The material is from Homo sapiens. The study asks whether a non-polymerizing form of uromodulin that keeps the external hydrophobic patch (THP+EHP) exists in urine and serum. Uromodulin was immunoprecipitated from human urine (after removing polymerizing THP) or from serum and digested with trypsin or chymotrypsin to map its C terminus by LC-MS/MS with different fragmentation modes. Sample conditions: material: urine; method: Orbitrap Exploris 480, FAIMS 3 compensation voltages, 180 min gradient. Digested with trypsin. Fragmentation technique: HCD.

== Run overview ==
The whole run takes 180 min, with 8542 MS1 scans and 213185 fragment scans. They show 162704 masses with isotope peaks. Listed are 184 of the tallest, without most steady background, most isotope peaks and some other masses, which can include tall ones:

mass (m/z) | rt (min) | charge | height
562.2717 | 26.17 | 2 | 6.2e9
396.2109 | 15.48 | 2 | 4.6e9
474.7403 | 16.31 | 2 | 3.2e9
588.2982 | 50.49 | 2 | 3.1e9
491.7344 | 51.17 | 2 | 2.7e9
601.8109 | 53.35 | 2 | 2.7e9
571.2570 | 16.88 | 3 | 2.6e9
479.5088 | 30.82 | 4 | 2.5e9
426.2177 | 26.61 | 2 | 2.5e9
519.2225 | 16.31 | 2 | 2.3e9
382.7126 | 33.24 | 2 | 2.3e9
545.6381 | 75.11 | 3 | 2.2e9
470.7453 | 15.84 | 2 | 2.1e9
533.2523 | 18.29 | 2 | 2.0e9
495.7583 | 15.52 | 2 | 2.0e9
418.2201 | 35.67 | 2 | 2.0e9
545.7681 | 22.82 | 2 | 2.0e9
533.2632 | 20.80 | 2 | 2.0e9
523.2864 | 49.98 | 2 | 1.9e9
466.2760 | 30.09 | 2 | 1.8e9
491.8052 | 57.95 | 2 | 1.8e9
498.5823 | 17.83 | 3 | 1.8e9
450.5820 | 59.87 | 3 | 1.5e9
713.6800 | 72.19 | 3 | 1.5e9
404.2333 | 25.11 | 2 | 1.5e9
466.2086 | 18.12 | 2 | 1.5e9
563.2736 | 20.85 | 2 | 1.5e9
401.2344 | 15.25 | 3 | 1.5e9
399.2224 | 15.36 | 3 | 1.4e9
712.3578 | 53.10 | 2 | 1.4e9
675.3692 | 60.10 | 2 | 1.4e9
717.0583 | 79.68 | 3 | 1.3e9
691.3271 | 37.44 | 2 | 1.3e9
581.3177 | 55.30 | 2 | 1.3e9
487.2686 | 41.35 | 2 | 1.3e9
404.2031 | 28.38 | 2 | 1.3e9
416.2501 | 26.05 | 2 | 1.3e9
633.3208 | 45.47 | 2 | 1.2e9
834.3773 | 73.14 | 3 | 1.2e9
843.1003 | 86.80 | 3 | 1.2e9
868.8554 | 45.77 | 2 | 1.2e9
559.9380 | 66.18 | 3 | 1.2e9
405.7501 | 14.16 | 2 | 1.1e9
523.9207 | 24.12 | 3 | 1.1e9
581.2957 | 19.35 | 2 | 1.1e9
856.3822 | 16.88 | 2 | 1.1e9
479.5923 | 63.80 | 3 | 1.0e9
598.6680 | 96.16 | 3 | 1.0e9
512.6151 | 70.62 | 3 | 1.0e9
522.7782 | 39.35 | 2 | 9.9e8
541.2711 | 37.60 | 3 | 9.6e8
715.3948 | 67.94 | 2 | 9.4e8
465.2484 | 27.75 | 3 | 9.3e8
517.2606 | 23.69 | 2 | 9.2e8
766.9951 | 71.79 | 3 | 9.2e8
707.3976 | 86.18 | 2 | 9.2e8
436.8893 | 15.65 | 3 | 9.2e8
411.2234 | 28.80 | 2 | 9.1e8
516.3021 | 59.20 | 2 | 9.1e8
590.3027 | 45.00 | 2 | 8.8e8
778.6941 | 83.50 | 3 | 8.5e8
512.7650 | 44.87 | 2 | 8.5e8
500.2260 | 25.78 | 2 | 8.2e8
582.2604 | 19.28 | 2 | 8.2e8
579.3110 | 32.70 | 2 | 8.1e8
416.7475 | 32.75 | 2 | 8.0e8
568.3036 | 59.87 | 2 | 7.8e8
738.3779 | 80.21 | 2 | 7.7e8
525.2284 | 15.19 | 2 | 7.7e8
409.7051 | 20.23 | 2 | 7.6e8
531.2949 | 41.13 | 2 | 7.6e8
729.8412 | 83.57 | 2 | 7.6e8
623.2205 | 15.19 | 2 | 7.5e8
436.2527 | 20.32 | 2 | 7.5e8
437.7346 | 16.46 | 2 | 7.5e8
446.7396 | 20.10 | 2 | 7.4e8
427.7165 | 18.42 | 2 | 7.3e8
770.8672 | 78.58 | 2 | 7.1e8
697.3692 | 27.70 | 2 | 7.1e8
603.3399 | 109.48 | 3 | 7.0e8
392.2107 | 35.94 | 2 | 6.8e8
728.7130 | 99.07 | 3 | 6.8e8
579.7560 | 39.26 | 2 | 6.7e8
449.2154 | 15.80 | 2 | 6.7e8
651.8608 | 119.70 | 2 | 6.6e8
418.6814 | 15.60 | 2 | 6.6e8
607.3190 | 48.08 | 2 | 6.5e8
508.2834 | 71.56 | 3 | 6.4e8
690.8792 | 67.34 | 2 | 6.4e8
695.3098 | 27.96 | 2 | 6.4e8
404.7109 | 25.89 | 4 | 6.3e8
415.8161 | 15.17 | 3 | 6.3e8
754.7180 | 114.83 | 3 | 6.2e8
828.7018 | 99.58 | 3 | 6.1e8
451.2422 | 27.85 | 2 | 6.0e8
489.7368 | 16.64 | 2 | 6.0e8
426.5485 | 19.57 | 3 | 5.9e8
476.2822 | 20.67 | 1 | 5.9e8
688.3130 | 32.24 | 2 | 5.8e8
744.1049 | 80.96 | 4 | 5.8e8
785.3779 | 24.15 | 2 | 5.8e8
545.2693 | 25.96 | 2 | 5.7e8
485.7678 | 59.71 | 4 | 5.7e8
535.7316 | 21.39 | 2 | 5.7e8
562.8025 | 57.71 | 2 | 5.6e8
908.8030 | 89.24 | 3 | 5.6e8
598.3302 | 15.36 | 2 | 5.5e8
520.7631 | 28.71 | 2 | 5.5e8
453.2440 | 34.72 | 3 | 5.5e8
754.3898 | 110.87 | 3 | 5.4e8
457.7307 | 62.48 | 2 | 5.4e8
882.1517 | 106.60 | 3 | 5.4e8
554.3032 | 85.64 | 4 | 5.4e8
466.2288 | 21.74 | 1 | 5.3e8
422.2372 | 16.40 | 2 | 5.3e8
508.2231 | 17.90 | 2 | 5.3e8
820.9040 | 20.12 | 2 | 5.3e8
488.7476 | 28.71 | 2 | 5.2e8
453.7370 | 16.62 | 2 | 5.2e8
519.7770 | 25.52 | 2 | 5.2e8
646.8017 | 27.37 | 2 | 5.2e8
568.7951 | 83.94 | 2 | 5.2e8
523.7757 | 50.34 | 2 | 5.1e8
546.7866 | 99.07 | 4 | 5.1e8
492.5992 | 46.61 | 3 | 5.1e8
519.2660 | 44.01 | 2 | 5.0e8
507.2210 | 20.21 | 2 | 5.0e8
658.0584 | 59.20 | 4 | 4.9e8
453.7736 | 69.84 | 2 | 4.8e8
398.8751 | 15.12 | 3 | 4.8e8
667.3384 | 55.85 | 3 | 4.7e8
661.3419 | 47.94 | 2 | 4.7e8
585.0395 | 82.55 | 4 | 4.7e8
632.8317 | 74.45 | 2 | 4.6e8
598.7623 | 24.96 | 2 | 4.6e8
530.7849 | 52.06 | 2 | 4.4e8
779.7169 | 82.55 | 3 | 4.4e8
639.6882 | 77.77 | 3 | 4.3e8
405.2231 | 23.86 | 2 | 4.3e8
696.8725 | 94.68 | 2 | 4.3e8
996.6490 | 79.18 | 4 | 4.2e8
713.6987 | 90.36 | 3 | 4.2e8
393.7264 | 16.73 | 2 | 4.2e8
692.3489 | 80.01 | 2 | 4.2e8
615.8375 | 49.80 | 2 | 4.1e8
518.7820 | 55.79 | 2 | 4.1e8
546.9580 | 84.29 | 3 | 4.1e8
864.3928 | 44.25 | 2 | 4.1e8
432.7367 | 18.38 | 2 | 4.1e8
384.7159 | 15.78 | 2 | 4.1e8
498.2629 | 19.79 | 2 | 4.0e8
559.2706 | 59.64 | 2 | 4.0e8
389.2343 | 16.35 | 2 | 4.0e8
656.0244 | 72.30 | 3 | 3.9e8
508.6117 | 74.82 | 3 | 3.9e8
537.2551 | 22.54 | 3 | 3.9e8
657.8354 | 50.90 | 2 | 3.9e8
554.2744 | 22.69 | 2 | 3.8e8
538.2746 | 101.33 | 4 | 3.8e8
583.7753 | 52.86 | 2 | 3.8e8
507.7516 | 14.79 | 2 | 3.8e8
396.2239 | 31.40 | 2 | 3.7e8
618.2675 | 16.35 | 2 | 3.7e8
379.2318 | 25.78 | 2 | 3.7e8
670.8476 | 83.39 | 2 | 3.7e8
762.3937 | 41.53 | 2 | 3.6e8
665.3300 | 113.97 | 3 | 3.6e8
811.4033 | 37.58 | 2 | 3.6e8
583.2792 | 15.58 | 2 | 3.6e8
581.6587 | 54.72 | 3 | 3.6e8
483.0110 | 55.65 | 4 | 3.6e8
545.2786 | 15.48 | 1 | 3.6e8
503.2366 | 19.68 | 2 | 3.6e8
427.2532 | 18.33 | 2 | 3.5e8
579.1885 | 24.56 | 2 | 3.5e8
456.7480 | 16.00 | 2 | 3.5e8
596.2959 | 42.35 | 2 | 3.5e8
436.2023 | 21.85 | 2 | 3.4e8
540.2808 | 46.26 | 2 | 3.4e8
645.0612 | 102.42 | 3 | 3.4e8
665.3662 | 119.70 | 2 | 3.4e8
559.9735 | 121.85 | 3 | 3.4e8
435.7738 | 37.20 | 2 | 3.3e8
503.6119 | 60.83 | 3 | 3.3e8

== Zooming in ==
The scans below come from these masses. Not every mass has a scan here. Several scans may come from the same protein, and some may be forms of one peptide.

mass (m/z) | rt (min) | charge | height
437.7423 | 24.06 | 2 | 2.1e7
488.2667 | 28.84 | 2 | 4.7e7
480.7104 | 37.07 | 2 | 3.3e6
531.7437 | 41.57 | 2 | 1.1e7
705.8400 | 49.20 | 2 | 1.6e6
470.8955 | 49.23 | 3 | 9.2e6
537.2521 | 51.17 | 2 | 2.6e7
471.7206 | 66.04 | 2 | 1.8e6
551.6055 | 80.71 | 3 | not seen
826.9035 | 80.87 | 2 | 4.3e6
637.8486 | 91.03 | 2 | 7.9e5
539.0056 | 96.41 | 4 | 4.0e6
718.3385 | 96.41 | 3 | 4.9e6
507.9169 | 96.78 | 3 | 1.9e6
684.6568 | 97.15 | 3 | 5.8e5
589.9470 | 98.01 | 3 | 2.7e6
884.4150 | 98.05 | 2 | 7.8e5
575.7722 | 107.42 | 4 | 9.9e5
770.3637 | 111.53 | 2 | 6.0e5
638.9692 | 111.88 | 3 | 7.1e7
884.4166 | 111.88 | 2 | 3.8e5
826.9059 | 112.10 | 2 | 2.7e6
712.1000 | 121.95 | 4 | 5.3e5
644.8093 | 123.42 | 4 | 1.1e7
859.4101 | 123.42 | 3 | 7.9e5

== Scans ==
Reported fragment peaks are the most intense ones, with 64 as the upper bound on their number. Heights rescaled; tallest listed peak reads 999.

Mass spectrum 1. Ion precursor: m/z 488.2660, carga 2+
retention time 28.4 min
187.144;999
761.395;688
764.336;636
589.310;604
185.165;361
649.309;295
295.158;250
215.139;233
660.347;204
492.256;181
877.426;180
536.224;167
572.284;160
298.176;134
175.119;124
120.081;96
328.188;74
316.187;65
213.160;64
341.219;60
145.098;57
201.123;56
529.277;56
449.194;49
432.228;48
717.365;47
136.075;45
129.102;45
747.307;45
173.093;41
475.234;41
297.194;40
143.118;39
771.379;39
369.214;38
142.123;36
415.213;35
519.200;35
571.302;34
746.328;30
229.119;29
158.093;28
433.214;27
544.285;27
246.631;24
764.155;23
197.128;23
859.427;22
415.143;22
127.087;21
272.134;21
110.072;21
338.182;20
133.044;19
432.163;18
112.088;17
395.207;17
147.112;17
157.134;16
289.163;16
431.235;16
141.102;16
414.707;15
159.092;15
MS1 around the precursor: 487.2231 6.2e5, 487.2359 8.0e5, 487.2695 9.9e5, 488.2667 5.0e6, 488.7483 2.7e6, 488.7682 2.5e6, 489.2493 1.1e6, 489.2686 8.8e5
Call: TLTAPPGYR
Est. probability: 99%
Source protein: Mannan-binding lectin serine protease 2 (MASP2, O00187)
Fragment ions: R-NH3 immonium (112.088); Y immonium (136.075); internal-TA-CO (145.098); y(1)-NH3 (158.093); internal-TA (173.093); y(1) (175.119); a(2) (187.144); b(2)-H2O (197.128); b(2) (215.139); y(4)++ (246.631); y(5)++ (295.158); b(3)-H2O (298.176); b(3) (316.187); y(2) (338.182); b(4)-H2O (369.214); y(3) (395.207); y(4)-NH3 (475.234); y(4) (492.256); y(5)-NH3 (572.284); y(5) (589.310); y(6) (660.347); y(7) (761.395)

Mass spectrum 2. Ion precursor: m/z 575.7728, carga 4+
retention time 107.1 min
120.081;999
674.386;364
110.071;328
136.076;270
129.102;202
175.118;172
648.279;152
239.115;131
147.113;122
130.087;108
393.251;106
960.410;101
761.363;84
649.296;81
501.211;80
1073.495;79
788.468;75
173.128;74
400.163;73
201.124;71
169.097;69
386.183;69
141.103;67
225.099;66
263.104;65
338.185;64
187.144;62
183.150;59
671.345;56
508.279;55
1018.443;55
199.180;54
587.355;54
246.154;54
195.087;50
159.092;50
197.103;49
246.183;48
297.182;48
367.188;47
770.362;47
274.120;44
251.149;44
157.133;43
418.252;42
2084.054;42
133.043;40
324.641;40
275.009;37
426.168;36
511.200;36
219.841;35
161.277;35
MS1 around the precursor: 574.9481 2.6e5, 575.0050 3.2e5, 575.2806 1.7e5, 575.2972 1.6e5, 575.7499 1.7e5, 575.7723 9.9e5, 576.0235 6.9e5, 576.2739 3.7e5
Call: FTHFDLELSHLC(cam)EYDFVK
Est. probability: 99%
Source protein: Mannan-binding lectin serine protease 2 (MASP2, O00187)
Fragment ions: H immonium (110.071); F immonium (120.081); y(1)-H2O (129.102); y(1)-NH3 (130.087); C(cam) immonium (133.043); Y immonium (136.076); y(1) (147.113); internal-LS-CO (173.128); internal-SH-CO (197.103); internal-LS (201.124); internal-SH (225.099); internal-TH (239.115); y(2) (246.183); internal-HL (251.149); internal-FD (263.104); internal-LC(cam) (274.120); b(5)++ (324.641); internal-LSH (338.185); b(3) (386.183); y(3) (393.251); internal-HFD (400.163); internal-YDF (426.168); internal-THFD (501.211); y(4) (508.279); b(5) (648.279); y(10)++ (649.296); y(5) (671.345); b(6) (761.363); y(12)++ (770.362); y(7) (960.410); y(8) (1073.495)

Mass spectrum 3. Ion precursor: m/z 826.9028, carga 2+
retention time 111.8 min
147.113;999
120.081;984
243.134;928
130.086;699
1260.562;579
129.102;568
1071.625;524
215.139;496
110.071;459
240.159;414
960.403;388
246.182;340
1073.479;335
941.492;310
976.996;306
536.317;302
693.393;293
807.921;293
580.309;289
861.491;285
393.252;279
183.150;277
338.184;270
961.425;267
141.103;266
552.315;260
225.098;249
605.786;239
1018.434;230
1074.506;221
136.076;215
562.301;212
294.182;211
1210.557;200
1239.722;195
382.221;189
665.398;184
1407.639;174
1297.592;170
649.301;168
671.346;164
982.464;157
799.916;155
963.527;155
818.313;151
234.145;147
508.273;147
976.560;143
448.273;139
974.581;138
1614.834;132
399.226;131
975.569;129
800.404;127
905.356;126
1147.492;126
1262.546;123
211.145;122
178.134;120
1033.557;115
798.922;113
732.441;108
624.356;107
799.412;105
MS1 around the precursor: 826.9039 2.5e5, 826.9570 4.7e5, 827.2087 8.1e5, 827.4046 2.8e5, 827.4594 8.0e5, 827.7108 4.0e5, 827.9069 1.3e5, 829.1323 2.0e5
Against scan 2, this peptide measures about 647.27 Da lighter. The peaks in common include that scan's y(1), y(2), y(3), y(4), y(5), y(7), y(8) and y(10)++.
Call: LELSHLC(cam)EYDFVK
Est. probability: 99%
Source protein: Mannan-binding lectin serine protease 2 (MASP2, O00187)
Fragment ions: H immonium (110.071); F immonium (120.081); y(1)-H2O (129.102); y(1)-NH3 (130.086); Y immonium (136.076); y(1) (147.113); a(2) (215.139); internal-SH (225.098); b(2) (243.134); y(2) (246.182); internal-LSH (338.184); y(3) (393.252); y(4) (508.273); a(5) (552.315); b(5)-H2O (562.301); b(5) (580.309); y(9)++ (605.786); y(10)++ (649.301); a(6) (665.398); y(5) (671.346); b(6) (693.393); y(7) (960.403); b(8) (982.464); y(8) (1073.479); y(9) (1210.557); b(10) (1260.562); y(10) (1297.592); b(11) (1407.639)

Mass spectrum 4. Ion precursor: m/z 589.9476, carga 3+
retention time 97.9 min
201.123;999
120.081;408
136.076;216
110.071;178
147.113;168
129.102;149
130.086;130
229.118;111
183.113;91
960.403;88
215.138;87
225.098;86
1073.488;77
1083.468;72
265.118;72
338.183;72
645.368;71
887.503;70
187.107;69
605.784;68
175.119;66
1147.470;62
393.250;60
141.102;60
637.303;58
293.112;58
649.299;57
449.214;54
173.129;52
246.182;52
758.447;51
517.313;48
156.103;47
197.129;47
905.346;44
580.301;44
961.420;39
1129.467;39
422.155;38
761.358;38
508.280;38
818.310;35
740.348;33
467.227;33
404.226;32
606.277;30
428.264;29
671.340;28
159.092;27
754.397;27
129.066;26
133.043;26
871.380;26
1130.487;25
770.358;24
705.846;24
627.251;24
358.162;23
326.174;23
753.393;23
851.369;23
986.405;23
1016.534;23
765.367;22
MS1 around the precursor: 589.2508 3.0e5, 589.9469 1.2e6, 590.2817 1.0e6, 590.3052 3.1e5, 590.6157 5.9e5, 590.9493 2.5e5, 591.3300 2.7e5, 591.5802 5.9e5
Compared with scan 3, this peptide measures about 115.03 Da heavier. Recurring here: that scan's y(2), y(3), y(4), y(5), y(7), y(8), y(9)++ and y(10)++. Shifted by that mass: scan 3's b(2) to 358.162 (b(3) here).
Call: DLELSHLC(cam)EYDFVK
Est. probability: 99%
Source protein: Mannan-binding lectin serine protease 2 (MASP2, O00187)
Fragment ions: H immonium (110.071); F immonium (120.081); y(1)-H2O (129.102); y(1)-NH3 (130.086); C(cam) immonium (133.043); Y immonium (136.076); y(1) (147.113); y(3)++ (197.129); a(2) (201.123); internal-SH (225.098); b(2) (229.118); y(2) (246.182); internal-EY-CO (265.118); internal-EY (293.112); internal-LSH (338.183); b(3) (358.162); y(3) (393.250); internal-ELSH (467.227); y(4) (508.280); y(9)++ (605.784); y(10)++ (649.299); y(5) (671.340); y(11)++ (705.846); y(12)-H2O++ (761.358); y(12)++ (770.358); y(7) (960.403); y(8) (1073.488)

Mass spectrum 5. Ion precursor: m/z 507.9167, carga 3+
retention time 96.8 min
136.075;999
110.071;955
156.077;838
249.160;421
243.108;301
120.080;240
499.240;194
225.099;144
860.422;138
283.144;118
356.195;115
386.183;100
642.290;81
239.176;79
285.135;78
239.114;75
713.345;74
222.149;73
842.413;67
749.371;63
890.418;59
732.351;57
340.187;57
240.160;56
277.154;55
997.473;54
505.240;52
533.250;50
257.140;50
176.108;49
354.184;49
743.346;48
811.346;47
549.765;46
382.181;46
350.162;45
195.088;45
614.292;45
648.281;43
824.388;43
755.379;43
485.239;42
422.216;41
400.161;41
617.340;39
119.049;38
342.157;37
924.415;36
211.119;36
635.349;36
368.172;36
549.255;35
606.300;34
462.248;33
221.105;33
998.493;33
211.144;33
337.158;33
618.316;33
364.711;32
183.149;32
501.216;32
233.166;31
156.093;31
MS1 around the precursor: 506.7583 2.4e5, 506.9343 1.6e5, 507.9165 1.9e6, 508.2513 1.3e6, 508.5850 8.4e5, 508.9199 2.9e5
Call: LYFTHFDLELSH
Est. probability: 99%
Source protein: Mannan-binding lectin serine protease 2 (MASP2, O00187)
Fragment ions: H immonium (110.071); F immonium (120.080); Y immonium (136.075); y(1) (156.077); internal-TH-CO (211.119); internal-TH-H2O (221.105); y(2)-H2O (225.099); internal-TH (239.114); y(2) (243.108); a(2) (249.160); internal-HF-CO (257.140); b(2) (277.154); internal-HF (285.135); y(3) (356.195); internal-FTH-H2O (368.172); internal-FTH (386.183); internal-HFD (400.161); y(4) (485.239); y(8)++ (499.240); internal-FTHF (533.250); y(9)++ (549.765); y(10)-H2O++ (614.292); y(6) (713.345); y(7)-H2O (842.413); y(7) (860.422); b(7) (924.415); y(8) (997.473)

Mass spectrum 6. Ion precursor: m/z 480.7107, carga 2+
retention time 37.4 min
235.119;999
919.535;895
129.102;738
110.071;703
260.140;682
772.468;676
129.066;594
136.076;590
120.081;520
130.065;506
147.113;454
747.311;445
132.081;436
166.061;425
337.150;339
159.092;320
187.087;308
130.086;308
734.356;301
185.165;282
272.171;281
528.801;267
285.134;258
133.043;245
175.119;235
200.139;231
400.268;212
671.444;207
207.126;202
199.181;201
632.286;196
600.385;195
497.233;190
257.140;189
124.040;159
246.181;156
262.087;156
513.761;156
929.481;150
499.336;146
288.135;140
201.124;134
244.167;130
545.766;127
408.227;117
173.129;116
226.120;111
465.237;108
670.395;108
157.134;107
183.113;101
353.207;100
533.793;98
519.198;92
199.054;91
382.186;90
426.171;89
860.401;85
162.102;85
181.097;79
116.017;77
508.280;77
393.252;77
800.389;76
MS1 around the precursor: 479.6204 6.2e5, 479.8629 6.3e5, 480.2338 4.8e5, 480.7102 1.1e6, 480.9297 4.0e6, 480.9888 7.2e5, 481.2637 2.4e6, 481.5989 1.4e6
Compared with scan 3, this peptide measures about 692.38 Da lighter. Shared peaks include that scan's y(1), y(2), y(3) and y(4).
Call: C(cam)EYDFVK
Est. probability: 85%
Source protein: Mannan-binding lectin serine protease 2 (MASP2, O00187)
Fragment ions: F immonium (120.081); y(1)-H2O (129.102); y(1)-NH3 (130.086); a(1) (133.043); Y immonium (136.076); y(1) (147.113); y(2) (246.181); a(2) (262.087); y(3) (393.252); y(4) (508.280); y(6) (800.389)

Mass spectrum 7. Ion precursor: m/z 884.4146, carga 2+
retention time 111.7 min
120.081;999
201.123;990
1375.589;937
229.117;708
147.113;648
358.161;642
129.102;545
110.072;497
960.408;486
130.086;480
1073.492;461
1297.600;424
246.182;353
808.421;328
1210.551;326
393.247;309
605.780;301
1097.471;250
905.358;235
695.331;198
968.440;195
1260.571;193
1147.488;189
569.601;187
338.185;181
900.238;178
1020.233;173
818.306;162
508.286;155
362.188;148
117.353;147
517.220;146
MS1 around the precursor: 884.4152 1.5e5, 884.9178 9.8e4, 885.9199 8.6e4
Same neutral mass as scan 4, at another charge, but 14 min later. Shared peaks include that scan's b(3), y(1), y(2), y(3), y(4), y(7), y(8) and y(9)++.
Call: DLELSHLC(cam)EYDFVK
Est. probability: 99%
Source protein: Mannan-binding lectin serine protease 2 (MASP2, O00187)
Fragment ions: H immonium (110.072); F immonium (120.081); y(1)-H2O (129.102); y(1)-NH3 (130.086); y(1) (147.113); a(2) (201.123); b(2) (229.117); y(2) (246.182); b(3) (358.161); y(3) (393.247); y(4) (508.286); y(9)++ (605.780); b(6) (695.331); b(7) (808.421); y(7) (960.408); b(8) (968.440); y(8) (1073.492); b(9) (1097.471); y(9) (1210.551); b(10) (1260.571); y(10) (1297.600); b(11) (1375.589)

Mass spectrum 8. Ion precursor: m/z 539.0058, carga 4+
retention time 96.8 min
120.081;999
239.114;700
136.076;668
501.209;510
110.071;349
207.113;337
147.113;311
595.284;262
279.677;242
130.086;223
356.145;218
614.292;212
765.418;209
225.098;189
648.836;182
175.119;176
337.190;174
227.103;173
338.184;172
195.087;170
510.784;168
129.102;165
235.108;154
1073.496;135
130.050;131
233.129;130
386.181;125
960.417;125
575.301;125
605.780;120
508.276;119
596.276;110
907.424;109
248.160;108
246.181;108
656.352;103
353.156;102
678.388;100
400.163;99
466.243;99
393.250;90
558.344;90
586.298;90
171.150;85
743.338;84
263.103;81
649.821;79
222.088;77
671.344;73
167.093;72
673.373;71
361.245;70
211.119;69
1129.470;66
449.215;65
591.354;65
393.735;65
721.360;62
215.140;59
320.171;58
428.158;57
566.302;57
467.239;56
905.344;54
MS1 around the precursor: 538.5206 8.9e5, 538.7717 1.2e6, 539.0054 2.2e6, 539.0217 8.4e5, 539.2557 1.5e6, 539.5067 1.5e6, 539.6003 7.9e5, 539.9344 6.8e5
Against scan 2, the neutral mass is about 147.07 Da lighter. The peaks in common include scan 2's y(1), y(2), y(3), y(4), y(5), y(7) and y(8). Shifted by that mass: that scan's b(3) to 239.114 (b(2) here), b(5) to 501.209 (b(4) here), b(6) to 614.292 (b(5) here).
Call: THFDLELSHLC(cam)EYDFVK
Est. probability: 99%
Source protein: Mannan-binding lectin serine protease 2 (MASP2, O00187)
Fragment ions: H immonium (110.071); F immonium (120.081); y(1)-H2O (129.102); y(1)-NH3 (130.086); Y immonium (136.076); y(1) (147.113); a(2) (211.119); internal-SH (225.098); internal-FD-CO (235.108); b(2) (239.114); y(2) (246.181); internal-FD (263.103); internal-LSH-H2O (320.171); internal-LSH (338.184); b(3) (386.181); y(3) (393.250); internal-HFD (400.163); b(4) (501.209); y(4) (508.276); a(5) (586.298); y(9)++ (605.780); b(5) (614.292); y(5) (671.344); b(6) (743.338); y(7) (960.417); y(8) (1073.496)

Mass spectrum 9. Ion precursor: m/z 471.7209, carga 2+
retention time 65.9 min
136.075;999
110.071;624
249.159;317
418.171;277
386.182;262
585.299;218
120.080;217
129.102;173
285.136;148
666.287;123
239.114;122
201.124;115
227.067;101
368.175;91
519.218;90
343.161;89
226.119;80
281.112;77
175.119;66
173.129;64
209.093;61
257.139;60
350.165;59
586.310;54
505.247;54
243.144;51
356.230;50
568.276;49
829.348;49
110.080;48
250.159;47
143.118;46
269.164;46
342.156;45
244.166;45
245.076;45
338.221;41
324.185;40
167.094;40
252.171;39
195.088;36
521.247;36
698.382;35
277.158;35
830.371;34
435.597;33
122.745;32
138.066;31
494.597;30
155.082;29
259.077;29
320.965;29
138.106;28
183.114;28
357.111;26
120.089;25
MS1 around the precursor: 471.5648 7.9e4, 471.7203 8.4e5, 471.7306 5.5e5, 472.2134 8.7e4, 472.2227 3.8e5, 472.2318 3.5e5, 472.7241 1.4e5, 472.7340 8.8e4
Call: LYFTHFD
Est. probability: 90%
Source protein: Mannan-binding lectin serine protease 2 (MASP2, O00187)
Fragment ions: H immonium (110.071); F immonium (120.080); Y immonium (136.075); internal-TH (239.114); a(2) (249.159); internal-HF-CO (257.139); y(2) (281.112); internal-HF (285.136); internal-FTH (386.182); y(3) (418.171); y(4) (519.218); y(5) (666.287); y(6) (829.348)

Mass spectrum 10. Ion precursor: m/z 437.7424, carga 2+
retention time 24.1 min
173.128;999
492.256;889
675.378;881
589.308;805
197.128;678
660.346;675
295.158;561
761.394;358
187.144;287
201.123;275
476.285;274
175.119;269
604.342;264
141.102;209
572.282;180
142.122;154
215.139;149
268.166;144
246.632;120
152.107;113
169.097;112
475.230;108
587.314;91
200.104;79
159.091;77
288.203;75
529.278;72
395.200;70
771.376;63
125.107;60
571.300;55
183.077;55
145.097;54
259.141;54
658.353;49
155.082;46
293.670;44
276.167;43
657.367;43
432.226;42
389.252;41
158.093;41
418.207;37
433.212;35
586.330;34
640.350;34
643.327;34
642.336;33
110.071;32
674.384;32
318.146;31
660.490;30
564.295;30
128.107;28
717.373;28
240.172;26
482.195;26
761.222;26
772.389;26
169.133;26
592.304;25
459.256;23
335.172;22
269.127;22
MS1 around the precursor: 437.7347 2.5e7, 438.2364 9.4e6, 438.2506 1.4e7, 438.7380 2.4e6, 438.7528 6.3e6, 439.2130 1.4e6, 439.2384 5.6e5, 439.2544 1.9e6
Compared with scan 1, the neutral mass is about 101.05 Da lighter. Recurring here: that scan's y(1), y(3), y(4), y(4)++, y(5), y(5)++, y(6) and y(7). Moved by the same mass: scan 1's b(3) to 215.139 (b(2) here).
Call: LTAPPGYR
Est. probability: 99%
Source protein: Mannan-binding lectin serine protease 2 (MASP2, O00187)
Fragment ions: internal-AP-CO (141.102); internal-PG (155.082); y(1)-NH3 (158.093); internal-AP (169.097); y(1) (175.119); a(2) (187.144); b(2)-H2O (197.128); b(2) (215.139); y(4)++ (246.632); b(3)-H2O (268.166); y(5)++ (295.158); internal-PGY (318.146); y(3) (395.200); y(4)-NH3 (475.230); y(4) (492.256); y(5)-NH3 (572.282); y(5) (589.308); y(6) (660.346); y(7) (761.394)

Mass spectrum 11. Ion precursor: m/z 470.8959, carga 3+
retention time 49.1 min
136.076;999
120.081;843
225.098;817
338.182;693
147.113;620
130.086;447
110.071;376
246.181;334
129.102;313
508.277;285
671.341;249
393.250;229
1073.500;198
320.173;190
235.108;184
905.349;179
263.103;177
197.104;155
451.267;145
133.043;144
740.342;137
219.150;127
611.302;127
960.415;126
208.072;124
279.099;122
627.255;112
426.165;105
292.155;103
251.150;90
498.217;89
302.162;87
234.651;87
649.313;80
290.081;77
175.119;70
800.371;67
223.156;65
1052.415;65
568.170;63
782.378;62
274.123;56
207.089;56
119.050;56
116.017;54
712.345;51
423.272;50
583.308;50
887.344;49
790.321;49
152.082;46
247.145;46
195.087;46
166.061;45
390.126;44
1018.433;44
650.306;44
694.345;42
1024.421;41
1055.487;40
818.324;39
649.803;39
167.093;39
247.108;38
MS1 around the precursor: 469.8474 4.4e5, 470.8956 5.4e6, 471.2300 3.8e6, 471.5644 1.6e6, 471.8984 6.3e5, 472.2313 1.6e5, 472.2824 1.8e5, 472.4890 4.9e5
Relative to scan 3, this peptide measures about 242.13 Da lighter. Recurring here: that scan's y(1), y(2), y(3), y(4), y(5), y(7) and y(8). Moved by the same mass: that scan's b(5) to 338.182 (b(3) here), b(6) to 451.267 (b(4) here), b(8) to 740.342 (b(6) here), b(10) to 1018.433 (b(8) here).
Call: LSHLC(cam)EYDFVK
Est. probability: 99%
Source protein: Mannan-binding lectin serine protease 2 (MASP2, O00187)
Fragment ions: H immonium (110.071); F immonium (120.081); y(1)-H2O (129.102); y(1)-NH3 (130.086); C(cam) immonium (133.043); Y immonium (136.076); y(1) (147.113); internal-SH-CO (197.104); internal-SH-H2O (207.089); internal-FV-CO (219.150); internal-HL-CO (223.156); internal-SH (225.098); internal-DF-CO (235.108); y(2) (246.181); internal-FV (247.145); internal-HL (251.150); internal-DF (263.103); internal-LC(cam) (274.123); internal-YD (279.099); internal-C(cam)E (290.081); b(3)-H2O (320.173); b(3) (338.182); y(3) (393.250); a(4) (423.272); internal-YDF (426.165); b(4) (451.267); internal-SHLC(cam) (498.217); y(4) (508.277); internal-C(cam)EYD (568.170); b(5) (611.302); y(5) (671.341); a(6) (712.345); b(6) (740.342); y(6)-H2O (782.378); y(7) (960.415); b(8) (1018.433); y(8)-H2O (1055.487); y(8) (1073.500)

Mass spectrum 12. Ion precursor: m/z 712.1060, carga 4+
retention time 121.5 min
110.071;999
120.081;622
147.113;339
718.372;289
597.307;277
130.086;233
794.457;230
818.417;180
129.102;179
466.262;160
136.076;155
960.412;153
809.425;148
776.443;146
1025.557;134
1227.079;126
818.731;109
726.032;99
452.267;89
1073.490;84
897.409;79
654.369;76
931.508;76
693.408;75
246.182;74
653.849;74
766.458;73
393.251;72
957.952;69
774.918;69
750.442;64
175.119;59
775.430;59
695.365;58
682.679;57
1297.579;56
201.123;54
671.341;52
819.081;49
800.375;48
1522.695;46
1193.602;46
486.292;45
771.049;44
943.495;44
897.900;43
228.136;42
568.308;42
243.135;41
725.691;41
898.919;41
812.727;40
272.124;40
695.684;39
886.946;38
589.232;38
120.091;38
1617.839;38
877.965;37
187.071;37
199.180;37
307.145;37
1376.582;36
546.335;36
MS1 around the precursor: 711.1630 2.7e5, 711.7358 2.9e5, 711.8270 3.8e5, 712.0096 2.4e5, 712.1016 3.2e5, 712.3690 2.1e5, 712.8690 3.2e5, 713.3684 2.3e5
Against scan 2, this peptide measures about 545.33 Da heavier. Shared peaks include scan 2's y(1), y(2), y(3), y(5), y(7) and y(8). Moved by the same mass, divided by the ion's charge: scan 2's b(3) to 931.508 (b(7) here), b(5) to 1193.602 (b(9) here), b(5)++ to 597.307 (b(9)++ here).
Call: LRLYFTHFDLELSHLC(cam)EYDFVK
Est. probability: 99%
Source protein: Mannan-binding lectin serine protease 2 (MASP2, O00187)
Fragment ions: H immonium (110.071); F immonium (120.081); y(1)-H2O (129.102); y(1)-NH3 (130.086); Y immonium (136.076); y(1) (147.113); internal-LS (201.123); internal-LE (243.135); y(2) (246.182); y(3) (393.251); b(7)++ (466.262); b(4) (546.335); b(9)++ (597.307); b(10)++ (653.849); y(5) (671.341); b(16)+++ (682.679); b(5) (693.408); b(11)++ (718.372); b(17)+++ (725.691); b(17)+++ isotope (726.032); a(6) (766.458); b(12)++ (774.918); b(6)-H2O (776.443); b(6) (794.457); y(6) (800.375); b(13)-H2O++ (809.425); b(13)++ (818.417); b(14)-H2O++ (877.965); b(14)++ (886.946); b(7) (931.508); b(15)++ (943.495); y(15)++ (957.952); y(7) (960.412); y(8) (1073.490); b(9) (1193.602); b(19)++ (1227.079); y(10) (1297.579); y(12)-NH3 (1522.695); b(13)-H2O (1617.839)

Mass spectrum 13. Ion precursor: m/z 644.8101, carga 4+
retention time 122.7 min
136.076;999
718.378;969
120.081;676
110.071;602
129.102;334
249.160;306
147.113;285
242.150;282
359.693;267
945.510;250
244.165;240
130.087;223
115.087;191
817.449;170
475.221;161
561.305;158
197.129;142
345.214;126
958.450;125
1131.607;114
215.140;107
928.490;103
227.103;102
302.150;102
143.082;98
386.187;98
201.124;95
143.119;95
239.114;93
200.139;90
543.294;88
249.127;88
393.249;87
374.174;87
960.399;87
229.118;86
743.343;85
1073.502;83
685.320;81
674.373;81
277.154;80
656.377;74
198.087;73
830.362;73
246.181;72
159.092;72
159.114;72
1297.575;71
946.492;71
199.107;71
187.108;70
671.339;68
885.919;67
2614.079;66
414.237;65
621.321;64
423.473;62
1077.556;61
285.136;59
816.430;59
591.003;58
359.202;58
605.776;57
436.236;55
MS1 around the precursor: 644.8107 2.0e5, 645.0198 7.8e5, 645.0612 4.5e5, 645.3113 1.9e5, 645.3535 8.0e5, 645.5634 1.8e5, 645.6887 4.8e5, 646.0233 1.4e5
Relative to scan 12, the neutral mass is about 269.18 Da lighter. Shared peaks include scan 12's y(1), y(2), y(3), y(5), y(7), y(8) and y(10). Moved by the same mass: scan 12's b(4) to 277.154 (b(2) here).
Call: LYFTHFDLELSHLC(cam)EYDFVK
Est. probability: 90%
Source protein: Mannan-binding lectin serine protease 2 (MASP2, O00187)
Fragment ions: H immonium (110.071); F immonium (120.081); y(1)-H2O (129.102); y(1)-NH3 (130.087); Y immonium (136.076); y(1) (147.113); y(3)++ (197.129); y(2) (246.181); a(2) (249.160); b(2) (277.154); y(3) (393.249); y(9)++ (605.776); y(5) (671.339); y(7) (960.399); y(8) (1073.502); y(10) (1297.575)

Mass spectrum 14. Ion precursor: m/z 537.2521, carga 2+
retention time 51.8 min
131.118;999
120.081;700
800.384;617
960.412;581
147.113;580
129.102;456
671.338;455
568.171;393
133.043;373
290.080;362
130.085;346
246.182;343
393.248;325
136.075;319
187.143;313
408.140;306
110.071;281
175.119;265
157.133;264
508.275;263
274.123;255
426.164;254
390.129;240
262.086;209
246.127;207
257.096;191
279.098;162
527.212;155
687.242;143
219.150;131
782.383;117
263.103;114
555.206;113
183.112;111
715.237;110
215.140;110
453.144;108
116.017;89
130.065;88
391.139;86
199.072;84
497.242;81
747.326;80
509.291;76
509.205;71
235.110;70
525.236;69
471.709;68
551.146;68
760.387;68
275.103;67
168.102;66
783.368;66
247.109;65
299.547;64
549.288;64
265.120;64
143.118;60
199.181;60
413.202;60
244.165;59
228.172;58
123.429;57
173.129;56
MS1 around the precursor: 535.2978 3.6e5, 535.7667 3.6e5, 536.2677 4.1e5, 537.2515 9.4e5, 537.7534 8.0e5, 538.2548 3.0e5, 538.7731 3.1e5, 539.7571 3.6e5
Compared with scan 6, this peptide measures about 113.08 Da heavier. The peaks in common include scan 6's y(1), y(2), y(3), y(4) and y(6).
Call: LC(cam)EYDFVK
Est. probability: 99%
Source protein: Mannan-binding lectin serine protease 2 (MASP2, O00187)
Fragment ions: F immonium (120.081); y(1)-H2O (129.102); y(1)-NH3 (130.085); C(cam) immonium (133.043); Y immonium (136.075); y(1) (147.113); y(2)-H2O (228.172); a(2) (246.127); y(2) (246.182); b(2) (274.123); internal-EYD-H2O (390.129); y(3) (393.248); internal-EYD (408.140); internal-YDF (426.164); internal-C(cam)EY (453.144); y(7)-H2O++ (471.709); y(4) (508.275); internal-YDFV (525.236); internal-EYDF (555.206); internal-C(cam)EYD (568.171); y(5) (671.338); y(6) (800.384); y(7) (960.412)

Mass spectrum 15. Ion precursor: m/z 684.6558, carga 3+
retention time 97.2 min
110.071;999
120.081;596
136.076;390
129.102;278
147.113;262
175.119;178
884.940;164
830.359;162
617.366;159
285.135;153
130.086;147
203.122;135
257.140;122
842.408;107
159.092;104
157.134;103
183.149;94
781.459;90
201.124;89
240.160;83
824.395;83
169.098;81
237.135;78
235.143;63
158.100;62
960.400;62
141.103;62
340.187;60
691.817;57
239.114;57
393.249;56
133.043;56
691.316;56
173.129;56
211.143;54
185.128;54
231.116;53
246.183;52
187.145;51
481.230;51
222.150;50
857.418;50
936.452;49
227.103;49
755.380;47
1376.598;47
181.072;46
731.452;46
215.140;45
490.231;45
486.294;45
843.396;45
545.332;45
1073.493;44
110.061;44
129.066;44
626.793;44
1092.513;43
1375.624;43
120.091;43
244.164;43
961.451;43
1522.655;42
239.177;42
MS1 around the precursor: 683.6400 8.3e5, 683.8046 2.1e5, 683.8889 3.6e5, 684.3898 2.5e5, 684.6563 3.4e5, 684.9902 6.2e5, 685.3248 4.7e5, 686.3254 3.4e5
Against scan 8, this peptide measures about 101.05 Da lighter. Shared peaks include scan 8's y(1), y(2), y(3), y(7) and y(8). Shifted by that mass: that scan's b(3) to 285.135 (b(2) here).
Call: HFDLELSHLC(cam)EYDFVK
Est. probability: 99%
Source protein: Mannan-binding lectin serine protease 2 (MASP2, O00187)
Fragment ions: H immonium (110.071); F immonium (120.081); y(1)-H2O (129.102); y(1)-NH3 (130.086); C(cam) immonium (133.043); Y immonium (136.076); y(1) (147.113); internal-LS-CO (173.129); internal-LS (201.124); y(2) (246.183); a(2) (257.140); b(2) (285.135); y(3) (393.249); b(8)-H2O++ (481.230); b(8)++ (490.231); b(10)++ (626.793); b(11)++ (691.316); b(11)++ isotope (691.817); b(6) (755.380); b(7)-H2O (824.395); b(13)++ (830.359); b(7) (842.408); y(7) (960.400); b(8)-H2O (961.451); y(8) (1073.493)

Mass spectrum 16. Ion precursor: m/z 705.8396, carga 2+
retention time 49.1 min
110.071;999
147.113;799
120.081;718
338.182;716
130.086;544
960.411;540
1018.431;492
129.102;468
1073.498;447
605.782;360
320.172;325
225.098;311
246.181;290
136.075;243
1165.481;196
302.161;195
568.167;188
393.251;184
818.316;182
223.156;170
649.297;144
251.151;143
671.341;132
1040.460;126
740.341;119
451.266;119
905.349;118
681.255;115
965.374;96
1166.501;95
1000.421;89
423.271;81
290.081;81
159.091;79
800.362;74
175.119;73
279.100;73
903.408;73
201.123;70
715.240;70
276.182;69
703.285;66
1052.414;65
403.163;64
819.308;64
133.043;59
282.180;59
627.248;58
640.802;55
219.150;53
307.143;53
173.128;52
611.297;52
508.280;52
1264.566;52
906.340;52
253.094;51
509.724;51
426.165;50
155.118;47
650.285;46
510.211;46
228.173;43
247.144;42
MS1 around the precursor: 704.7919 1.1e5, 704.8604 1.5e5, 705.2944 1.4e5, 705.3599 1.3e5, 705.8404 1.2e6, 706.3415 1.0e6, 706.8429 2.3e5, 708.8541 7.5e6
The same neutral mass as scan 11, at another charge and at about the same time. The peaks in common include scan 11's b(8), y(1), y(2), y(3), y(4), y(5), y(7) and y(8).
Call: LSHLC(cam)EYDFVK
Est. probability: 99%
Source protein: Mannan-binding lectin serine protease 2 (MASP2, O00187)
Fragment ions: H immonium (110.071); F immonium (120.081); y(1)-H2O (129.102); y(1)-NH3 (130.086); C(cam) immonium (133.043); Y immonium (136.075); y(1) (147.113); a(2) (173.128); b(2) (201.123); internal-FV-CO (219.150); internal-HL-CO (223.156); internal-SH (225.098); y(2)-H2O (228.173); y(2) (246.181); internal-FV (247.144); internal-HL (251.151); internal-C(cam)E (290.081); b(3)-H2O (320.172); b(3) (338.182); y(3) (393.251); internal-LC(cam)E (403.163); a(4) (423.271); internal-YDF (426.165); b(4) (451.266); y(4) (508.280); b(8)++ (509.724); internal-C(cam)EYD (568.167); y(9)++ (605.782); b(5) (611.297); y(10)++ (649.297); y(5) (671.341); b(6) (740.341); b(7) (903.408); y(7) (960.411); b(8)-H2O (1000.421); b(8) (1018.431); y(8) (1073.498); b(10) (1264.566)

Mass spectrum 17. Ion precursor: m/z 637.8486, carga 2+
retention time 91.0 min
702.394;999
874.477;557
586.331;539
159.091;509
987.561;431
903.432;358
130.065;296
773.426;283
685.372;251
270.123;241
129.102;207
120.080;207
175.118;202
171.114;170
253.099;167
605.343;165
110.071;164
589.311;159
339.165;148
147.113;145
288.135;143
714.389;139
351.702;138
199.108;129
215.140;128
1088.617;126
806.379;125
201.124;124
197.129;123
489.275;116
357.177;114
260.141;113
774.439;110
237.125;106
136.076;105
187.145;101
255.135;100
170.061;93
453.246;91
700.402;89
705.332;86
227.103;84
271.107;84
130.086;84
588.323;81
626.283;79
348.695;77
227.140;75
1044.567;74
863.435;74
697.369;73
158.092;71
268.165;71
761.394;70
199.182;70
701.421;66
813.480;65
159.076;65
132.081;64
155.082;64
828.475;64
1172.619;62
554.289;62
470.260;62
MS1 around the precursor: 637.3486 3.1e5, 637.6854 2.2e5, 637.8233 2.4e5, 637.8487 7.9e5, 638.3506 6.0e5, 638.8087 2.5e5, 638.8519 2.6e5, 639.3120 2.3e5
Call: WTLTAPPGYRL
Est. probability: 99%
Source protein: Mannan-binding lectin serine protease 2 (MASP2, O00187)
Fragment ions: Y immonium (136.076); internal-PG (155.082); W immonium (159.091); internal-TL-CO (187.145); internal-TL-H2O (197.129); internal-TL (215.140); a(2) (260.141); b(2)-H2O (270.123); b(2) (288.135); y(6)++ (351.702); y(5)-NH3 (588.323); y(5) (605.343); y(6)-NH3 (685.372); y(6) (702.394); y(7) (773.426); y(8) (874.477); y(9) (987.561); y(10) (1088.617)

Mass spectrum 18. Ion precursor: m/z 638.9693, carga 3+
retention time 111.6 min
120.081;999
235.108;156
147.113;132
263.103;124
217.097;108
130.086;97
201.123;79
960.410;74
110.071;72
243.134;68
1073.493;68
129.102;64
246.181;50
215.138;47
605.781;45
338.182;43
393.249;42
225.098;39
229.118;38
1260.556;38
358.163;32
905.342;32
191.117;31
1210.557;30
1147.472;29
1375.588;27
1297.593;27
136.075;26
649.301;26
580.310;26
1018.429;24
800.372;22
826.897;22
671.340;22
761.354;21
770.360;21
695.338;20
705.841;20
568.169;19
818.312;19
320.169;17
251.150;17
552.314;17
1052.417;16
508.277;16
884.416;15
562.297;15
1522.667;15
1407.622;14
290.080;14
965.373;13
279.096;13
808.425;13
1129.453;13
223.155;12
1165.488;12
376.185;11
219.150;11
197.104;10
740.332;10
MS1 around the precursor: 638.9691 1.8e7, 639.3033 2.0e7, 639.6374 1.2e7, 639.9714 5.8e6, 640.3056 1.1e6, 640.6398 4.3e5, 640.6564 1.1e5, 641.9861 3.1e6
Against scan 15, the neutral mass is about 137.06 Da lighter. Recurring here: scan 15's y(1), y(2), y(3), y(7) and y(8).
Call: FDLELSHLC(cam)EYDFVK
Est. probability: 99%
Source protein: Mannan-binding lectin serine protease 2 (MASP2, O00187)
Fragment ions: H immonium (110.071); F immonium (120.081); y(1)-H2O (129.102); y(1)-NH3 (130.086); Y immonium (136.075); y(1) (147.113); internal-SH-CO (197.104); internal-LS (201.123); internal-LE-CO (215.138); internal-HL-CO (223.155); internal-SH (225.098); internal-DL (229.118); a(2) (235.108); internal-LE (243.134); y(2) (246.181); internal-HL (251.150); b(2) (263.103); internal-YD (279.096); internal-C(cam)E (290.080); internal-LSH-H2O (320.169); internal-LSH (338.182); internal-DLE (358.163); b(3) (376.185); y(3) (393.249); y(4) (508.277); internal-C(cam)EYD (568.169); y(9)++ (605.781); y(10)++ (649.301); y(5) (671.340); y(11)++ (705.841); y(12)-H2O++ (761.354); y(12)++ (770.360); y(13)++ (826.897); y(14)++ (884.416); y(7) (960.410); y(8) (1073.493); y(9) (1210.557); y(10) (1297.593); b(11) (1407.622)

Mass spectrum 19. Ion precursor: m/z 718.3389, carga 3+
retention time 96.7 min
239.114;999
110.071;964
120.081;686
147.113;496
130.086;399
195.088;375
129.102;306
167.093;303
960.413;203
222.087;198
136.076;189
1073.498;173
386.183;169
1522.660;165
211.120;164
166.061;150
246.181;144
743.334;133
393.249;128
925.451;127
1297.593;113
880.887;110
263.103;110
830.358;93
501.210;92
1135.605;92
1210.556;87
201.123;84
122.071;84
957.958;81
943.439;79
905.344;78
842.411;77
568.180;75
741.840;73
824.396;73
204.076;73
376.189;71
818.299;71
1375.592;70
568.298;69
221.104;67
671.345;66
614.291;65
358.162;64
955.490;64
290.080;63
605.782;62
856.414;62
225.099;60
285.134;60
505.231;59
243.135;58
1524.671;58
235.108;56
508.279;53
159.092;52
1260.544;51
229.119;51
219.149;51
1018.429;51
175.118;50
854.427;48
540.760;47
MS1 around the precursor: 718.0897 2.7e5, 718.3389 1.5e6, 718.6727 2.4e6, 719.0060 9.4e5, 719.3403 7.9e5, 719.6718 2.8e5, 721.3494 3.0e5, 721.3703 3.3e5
Same neutral mass as scan 8, at another charge and at about the same time. The peaks in common include scan 8's y(1), y(2), y(3), y(4), y(5), y(7), y(8) and y(9)++.
Call: THFDLELSHLC(cam)EYDFVK
Est. probability: 99%
Source protein: Mannan-binding lectin serine protease 2 (MASP2, O00187)
Fragment ions: H immonium (110.071); F immonium (120.081); y(1)-H2O (129.102); y(1)-NH3 (130.086); Y immonium (136.076); y(1) (147.113); internal-LS (201.123); a(2) (211.120); b(2)-H2O (221.104); internal-SH (225.099); internal-DL (229.119); internal-FD-CO (235.108); b(2) (239.114); internal-LE (243.135); y(2) (246.181); internal-FD (263.103); internal-HF (285.134); internal-C(cam)E (290.080); internal-DLE (358.162); internal-FDL (376.189); b(3) (386.183); y(3) (393.249); b(4) (501.210); internal-FDLE (505.231); y(4) (508.279); b(9)++ (540.760); y(9)++ (605.782); b(5) (614.291); y(5) (671.345); b(12)++ (741.840); b(6) (743.334); b(7) (856.414); b(14)++ (880.887); b(8)-H2O (925.451); y(15)++ (957.958); y(7) (960.413); y(8) (1073.498); y(9) (1210.556); y(10) (1297.593)

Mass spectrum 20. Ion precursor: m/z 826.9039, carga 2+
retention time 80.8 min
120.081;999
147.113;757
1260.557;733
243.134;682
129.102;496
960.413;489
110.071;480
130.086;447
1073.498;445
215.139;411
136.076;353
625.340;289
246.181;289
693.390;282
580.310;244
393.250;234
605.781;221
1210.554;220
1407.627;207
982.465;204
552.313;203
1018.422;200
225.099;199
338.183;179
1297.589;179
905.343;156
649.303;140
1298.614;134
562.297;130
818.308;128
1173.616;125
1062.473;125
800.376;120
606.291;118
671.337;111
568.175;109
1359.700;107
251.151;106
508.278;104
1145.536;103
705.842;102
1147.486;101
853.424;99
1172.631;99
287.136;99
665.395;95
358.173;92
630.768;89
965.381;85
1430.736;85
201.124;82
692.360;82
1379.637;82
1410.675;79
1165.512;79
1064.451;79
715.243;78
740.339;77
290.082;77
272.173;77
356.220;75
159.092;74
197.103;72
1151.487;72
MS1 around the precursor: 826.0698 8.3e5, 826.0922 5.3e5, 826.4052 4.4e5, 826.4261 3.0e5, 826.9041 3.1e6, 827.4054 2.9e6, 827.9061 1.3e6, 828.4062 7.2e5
The same precursor as scan 3, but 31 min earlier. The peaks in common include scan 3's y(4), y(5), y(7), y(8), y(9), y(9)++, y(10) and y(10)++.
Call: LELSHLC(cam)EYDFVK
Est. probability: 99%
Source protein: Mannan-binding lectin serine protease 2 (MASP2, O00187)
Fragment ions: H immonium (110.071); F immonium (120.081); y(1)-H2O (129.102); y(1)-NH3 (130.086); Y immonium (136.076); y(1) (147.113); internal-SH-CO (197.103); internal-LS (201.124); a(2) (215.139); internal-SH (225.099); b(2) (243.134); y(2) (246.181); internal-HL (251.151); internal-C(cam)E (290.082); internal-LSH (338.183); b(3) (356.220); y(3) (393.250); y(4) (508.278); a(5) (552.313); b(5)-H2O (562.297); internal-C(cam)EYD (568.175); b(5) (580.310); y(9)++ (605.781); y(10)++ (649.303); a(6) (665.395); y(5) (671.337); b(6) (693.390); y(11)++ (705.842); y(6) (800.376); b(7) (853.424); y(7) (960.413); b(8) (982.465); y(8) (1073.498); b(9) (1145.536); y(9) (1210.554); b(10) (1260.557); y(10) (1297.589); a(11) (1379.637); b(11) (1407.627); y(11) (1410.675)

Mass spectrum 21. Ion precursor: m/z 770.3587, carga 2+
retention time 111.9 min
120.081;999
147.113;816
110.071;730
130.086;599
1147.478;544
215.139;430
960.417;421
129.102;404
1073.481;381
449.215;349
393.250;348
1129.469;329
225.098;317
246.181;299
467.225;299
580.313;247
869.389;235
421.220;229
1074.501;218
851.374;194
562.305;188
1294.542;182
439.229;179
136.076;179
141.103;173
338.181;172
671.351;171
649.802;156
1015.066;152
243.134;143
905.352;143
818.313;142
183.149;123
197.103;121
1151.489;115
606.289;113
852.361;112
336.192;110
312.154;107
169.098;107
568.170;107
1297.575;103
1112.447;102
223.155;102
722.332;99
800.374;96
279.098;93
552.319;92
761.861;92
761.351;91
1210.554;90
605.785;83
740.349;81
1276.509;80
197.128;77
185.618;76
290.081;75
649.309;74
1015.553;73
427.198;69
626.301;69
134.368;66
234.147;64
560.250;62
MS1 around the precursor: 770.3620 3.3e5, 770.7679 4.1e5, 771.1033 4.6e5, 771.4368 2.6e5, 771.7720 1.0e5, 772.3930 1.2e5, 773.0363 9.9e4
Compared with scan 3, this peptide measures about 113.09 Da lighter. The peaks in common include that scan's y(3), y(5), y(7), y(8), y(9), y(9)++, y(10) and y(10)++. Moved by the same mass: that scan's b(5) to 467.225 (b(4) here), b(6) to 580.313 (b(5) here), b(8) to 869.389 (b(7) here), b(10) to 1147.478 (b(9) here), b(11) to 1294.542 (b(10) here).
Call: ELSHLC(cam)EYDFVK
Est. probability: 99%
Source protein: Mannan-binding lectin serine protease 2 (MASP2, O00187)
Fragment ions: H immonium (110.071); F immonium (120.081); y(1)-H2O (129.102); y(1)-NH3 (130.086); Y immonium (136.076); y(1) (147.113); internal-SH-CO (197.103); a(2) (215.139); internal-SH (225.098); b(2) (243.134); y(2) (246.181); internal-YD (279.098); internal-C(cam)E (290.081); b(3)-H2O (312.154); internal-LSH (338.181); y(3) (393.250); a(4) (439.229); b(4)-H2O (449.215); b(4) (467.225); b(5)-H2O (562.305); internal-C(cam)EYD (568.170); b(5) (580.313); y(9)++ (605.785); y(9)++ isotope (606.289); y(10)++ (649.309); y(5) (671.351); b(6)-H2O (722.332); b(6) (740.349); prec-H2O++ (761.351); prec-NH3++ (761.861); y(6) (800.374); b(7)-H2O (851.374); b(7) (869.389); y(7) (960.417); y(8) (1073.481); b(9)-H2O (1129.469); b(9) (1147.478); y(9) (1210.554); b(10)-H2O (1276.509); b(10) (1294.542); y(10) (1297.575)

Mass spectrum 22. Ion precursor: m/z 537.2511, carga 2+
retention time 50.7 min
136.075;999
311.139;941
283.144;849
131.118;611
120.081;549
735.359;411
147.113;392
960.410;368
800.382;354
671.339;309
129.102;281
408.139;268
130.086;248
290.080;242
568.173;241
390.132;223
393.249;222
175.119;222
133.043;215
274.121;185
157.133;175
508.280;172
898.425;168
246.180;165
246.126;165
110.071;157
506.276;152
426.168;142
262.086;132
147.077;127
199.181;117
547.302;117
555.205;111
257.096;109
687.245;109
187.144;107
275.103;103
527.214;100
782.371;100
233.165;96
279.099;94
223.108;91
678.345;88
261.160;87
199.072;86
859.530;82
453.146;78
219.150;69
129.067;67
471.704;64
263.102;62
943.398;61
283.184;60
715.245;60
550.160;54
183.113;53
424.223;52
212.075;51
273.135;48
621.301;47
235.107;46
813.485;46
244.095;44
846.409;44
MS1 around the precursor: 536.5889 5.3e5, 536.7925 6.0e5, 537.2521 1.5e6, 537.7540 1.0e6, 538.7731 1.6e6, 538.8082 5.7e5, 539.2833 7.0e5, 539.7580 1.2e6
Same precursor as scan 14. Shared peaks include scan 14's b(2), y(1), y(2), y(3), y(4), y(5), y(6) and y(7).
Call: LC(cam)EYDFVK
Est. probability: 99%
Source protein: Mannan-binding lectin serine protease 2 (MASP2, O00187)
Fragment ions: F immonium (120.081); y(1)-H2O (129.102); y(1)-NH3 (130.086); C(cam) immonium (133.043); Y immonium (136.075); y(1) (147.113); a(2) (246.126); y(2) (246.180); b(2) (274.121); internal-EYD-H2O (390.132); y(3) (393.249); internal-EYD (408.139); internal-YDF (426.168); internal-C(cam)EY (453.146); y(7)-H2O++ (471.704); y(4) (508.280); internal-EYDF (555.205); internal-C(cam)EYD (568.173); y(5) (671.339); y(6)-H2O (782.371); y(6) (800.382); y(7) (960.410)

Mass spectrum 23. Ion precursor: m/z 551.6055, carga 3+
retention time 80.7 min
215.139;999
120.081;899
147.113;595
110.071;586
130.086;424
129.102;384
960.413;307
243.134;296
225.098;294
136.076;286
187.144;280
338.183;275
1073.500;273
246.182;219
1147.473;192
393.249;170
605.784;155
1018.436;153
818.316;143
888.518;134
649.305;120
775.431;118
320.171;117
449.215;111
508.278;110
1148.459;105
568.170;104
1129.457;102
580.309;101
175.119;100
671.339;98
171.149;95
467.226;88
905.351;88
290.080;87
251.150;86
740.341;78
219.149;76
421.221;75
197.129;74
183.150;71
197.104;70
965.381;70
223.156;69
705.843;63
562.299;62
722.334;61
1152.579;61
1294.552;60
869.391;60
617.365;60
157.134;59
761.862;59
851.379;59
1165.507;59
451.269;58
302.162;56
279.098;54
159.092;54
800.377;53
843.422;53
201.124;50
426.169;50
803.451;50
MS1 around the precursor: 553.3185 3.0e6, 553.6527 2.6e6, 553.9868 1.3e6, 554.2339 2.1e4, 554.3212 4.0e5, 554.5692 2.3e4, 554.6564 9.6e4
The same neutral mass as scan 20, at another charge and at about the same time. Recurring here: that scan's y(4), y(5), y(6), y(7), y(8), y(9)++, y(10)++ and y(11)++.
Call: LELSHLC(cam)EYDFVK
Est. probability: 99%
Source protein: Mannan-binding lectin serine protease 2 (MASP2, O00187)
Fragment ions: H immonium (110.071); F immonium (120.081); y(1)-H2O (129.102); y(1)-NH3 (130.086); Y immonium (136.076); y(1) (147.113); internal-SH-CO (197.104); y(3)++ (197.129); internal-LS (201.124); a(2) (215.139); internal-HL-CO (223.156); internal-SH (225.098); b(2) (243.134); y(2) (246.182); internal-HL (251.150); internal-YD (279.098); internal-C(cam)E (290.080); internal-LSH-H2O (320.171); internal-LSH (338.183); y(3) (393.249); internal-YDF (426.169); internal-LSHL (451.269); internal-ELSH (467.226); y(4) (508.278); b(5)-H2O (562.299); internal-C(cam)EYD (568.170); b(5) (580.309); y(9)++ (605.784); y(10)++ (649.305); y(5) (671.339); y(11)++ (705.843); y(6) (800.377); y(7) (960.413); y(8) (1073.500)

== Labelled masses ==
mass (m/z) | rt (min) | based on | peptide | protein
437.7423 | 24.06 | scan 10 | LTAPPGYR | MASP2
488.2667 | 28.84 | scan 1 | TLTAPPGYR | MASP2
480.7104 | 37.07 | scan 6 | C(cam)EYDFVK | MASP2
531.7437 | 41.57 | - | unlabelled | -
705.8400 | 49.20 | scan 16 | LSHLC(cam)EYDFVK | MASP2
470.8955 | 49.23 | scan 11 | LSHLC(cam)EYDFVK | MASP2
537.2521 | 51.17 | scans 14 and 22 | LC(cam)EYDFVK | MASP2
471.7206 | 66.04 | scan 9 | LYFTHFD | MASP2
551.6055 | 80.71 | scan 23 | LELSHLC(cam)EYDFVK | MASP2
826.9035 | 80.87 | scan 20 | LELSHLC(cam)EYDFVK | MASP2
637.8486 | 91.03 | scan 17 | WTLTAPPGYRL | MASP2
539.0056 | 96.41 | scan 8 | THFDLELSHLC(cam)EYDFVK | MASP2
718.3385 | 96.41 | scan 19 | THFDLELSHLC(cam)EYDFVK | MASP2
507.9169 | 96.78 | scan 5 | LYFTHFDLELSH | MASP2
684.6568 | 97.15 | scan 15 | HFDLELSHLC(cam)EYDFVK | MASP2
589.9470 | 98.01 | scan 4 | DLELSHLC(cam)EYDFVK | MASP2
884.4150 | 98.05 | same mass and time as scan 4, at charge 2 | DLELSHLC(cam)EYDFVK | MASP2
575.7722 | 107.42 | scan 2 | FTHFDLELSHLC(cam)EYDFVK | MASP2
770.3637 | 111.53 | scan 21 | ELSHLC(cam)EYDFVK | MASP2
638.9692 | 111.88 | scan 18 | FDLELSHLC(cam)EYDFVK | MASP2
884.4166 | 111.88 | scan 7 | DLELSHLC(cam)EYDFVK | MASP2
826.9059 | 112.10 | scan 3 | LELSHLC(cam)EYDFVK | MASP2
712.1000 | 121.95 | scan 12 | LRLYFTHFDLELSHLC(cam)EYDFVK | MASP2
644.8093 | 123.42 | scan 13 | LYFTHFDLELSHLC(cam)EYDFVK | MASP2
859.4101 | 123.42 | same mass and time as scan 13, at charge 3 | LYFTHFDLELSHLC(cam)EYDFVK | MASP2

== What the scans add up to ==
- Scans 1, 2, 3, 4, 5, 6, 7, 8, 9, 10, 11, 12, 13, 14, 15, 16, 17, 18, 19, 20, 21, 22 and 23: 17 peptides of Mannan-binding lectin serine protease 2 (MASP2, O00187). These scans cover residues 47-78 of its 686 residues.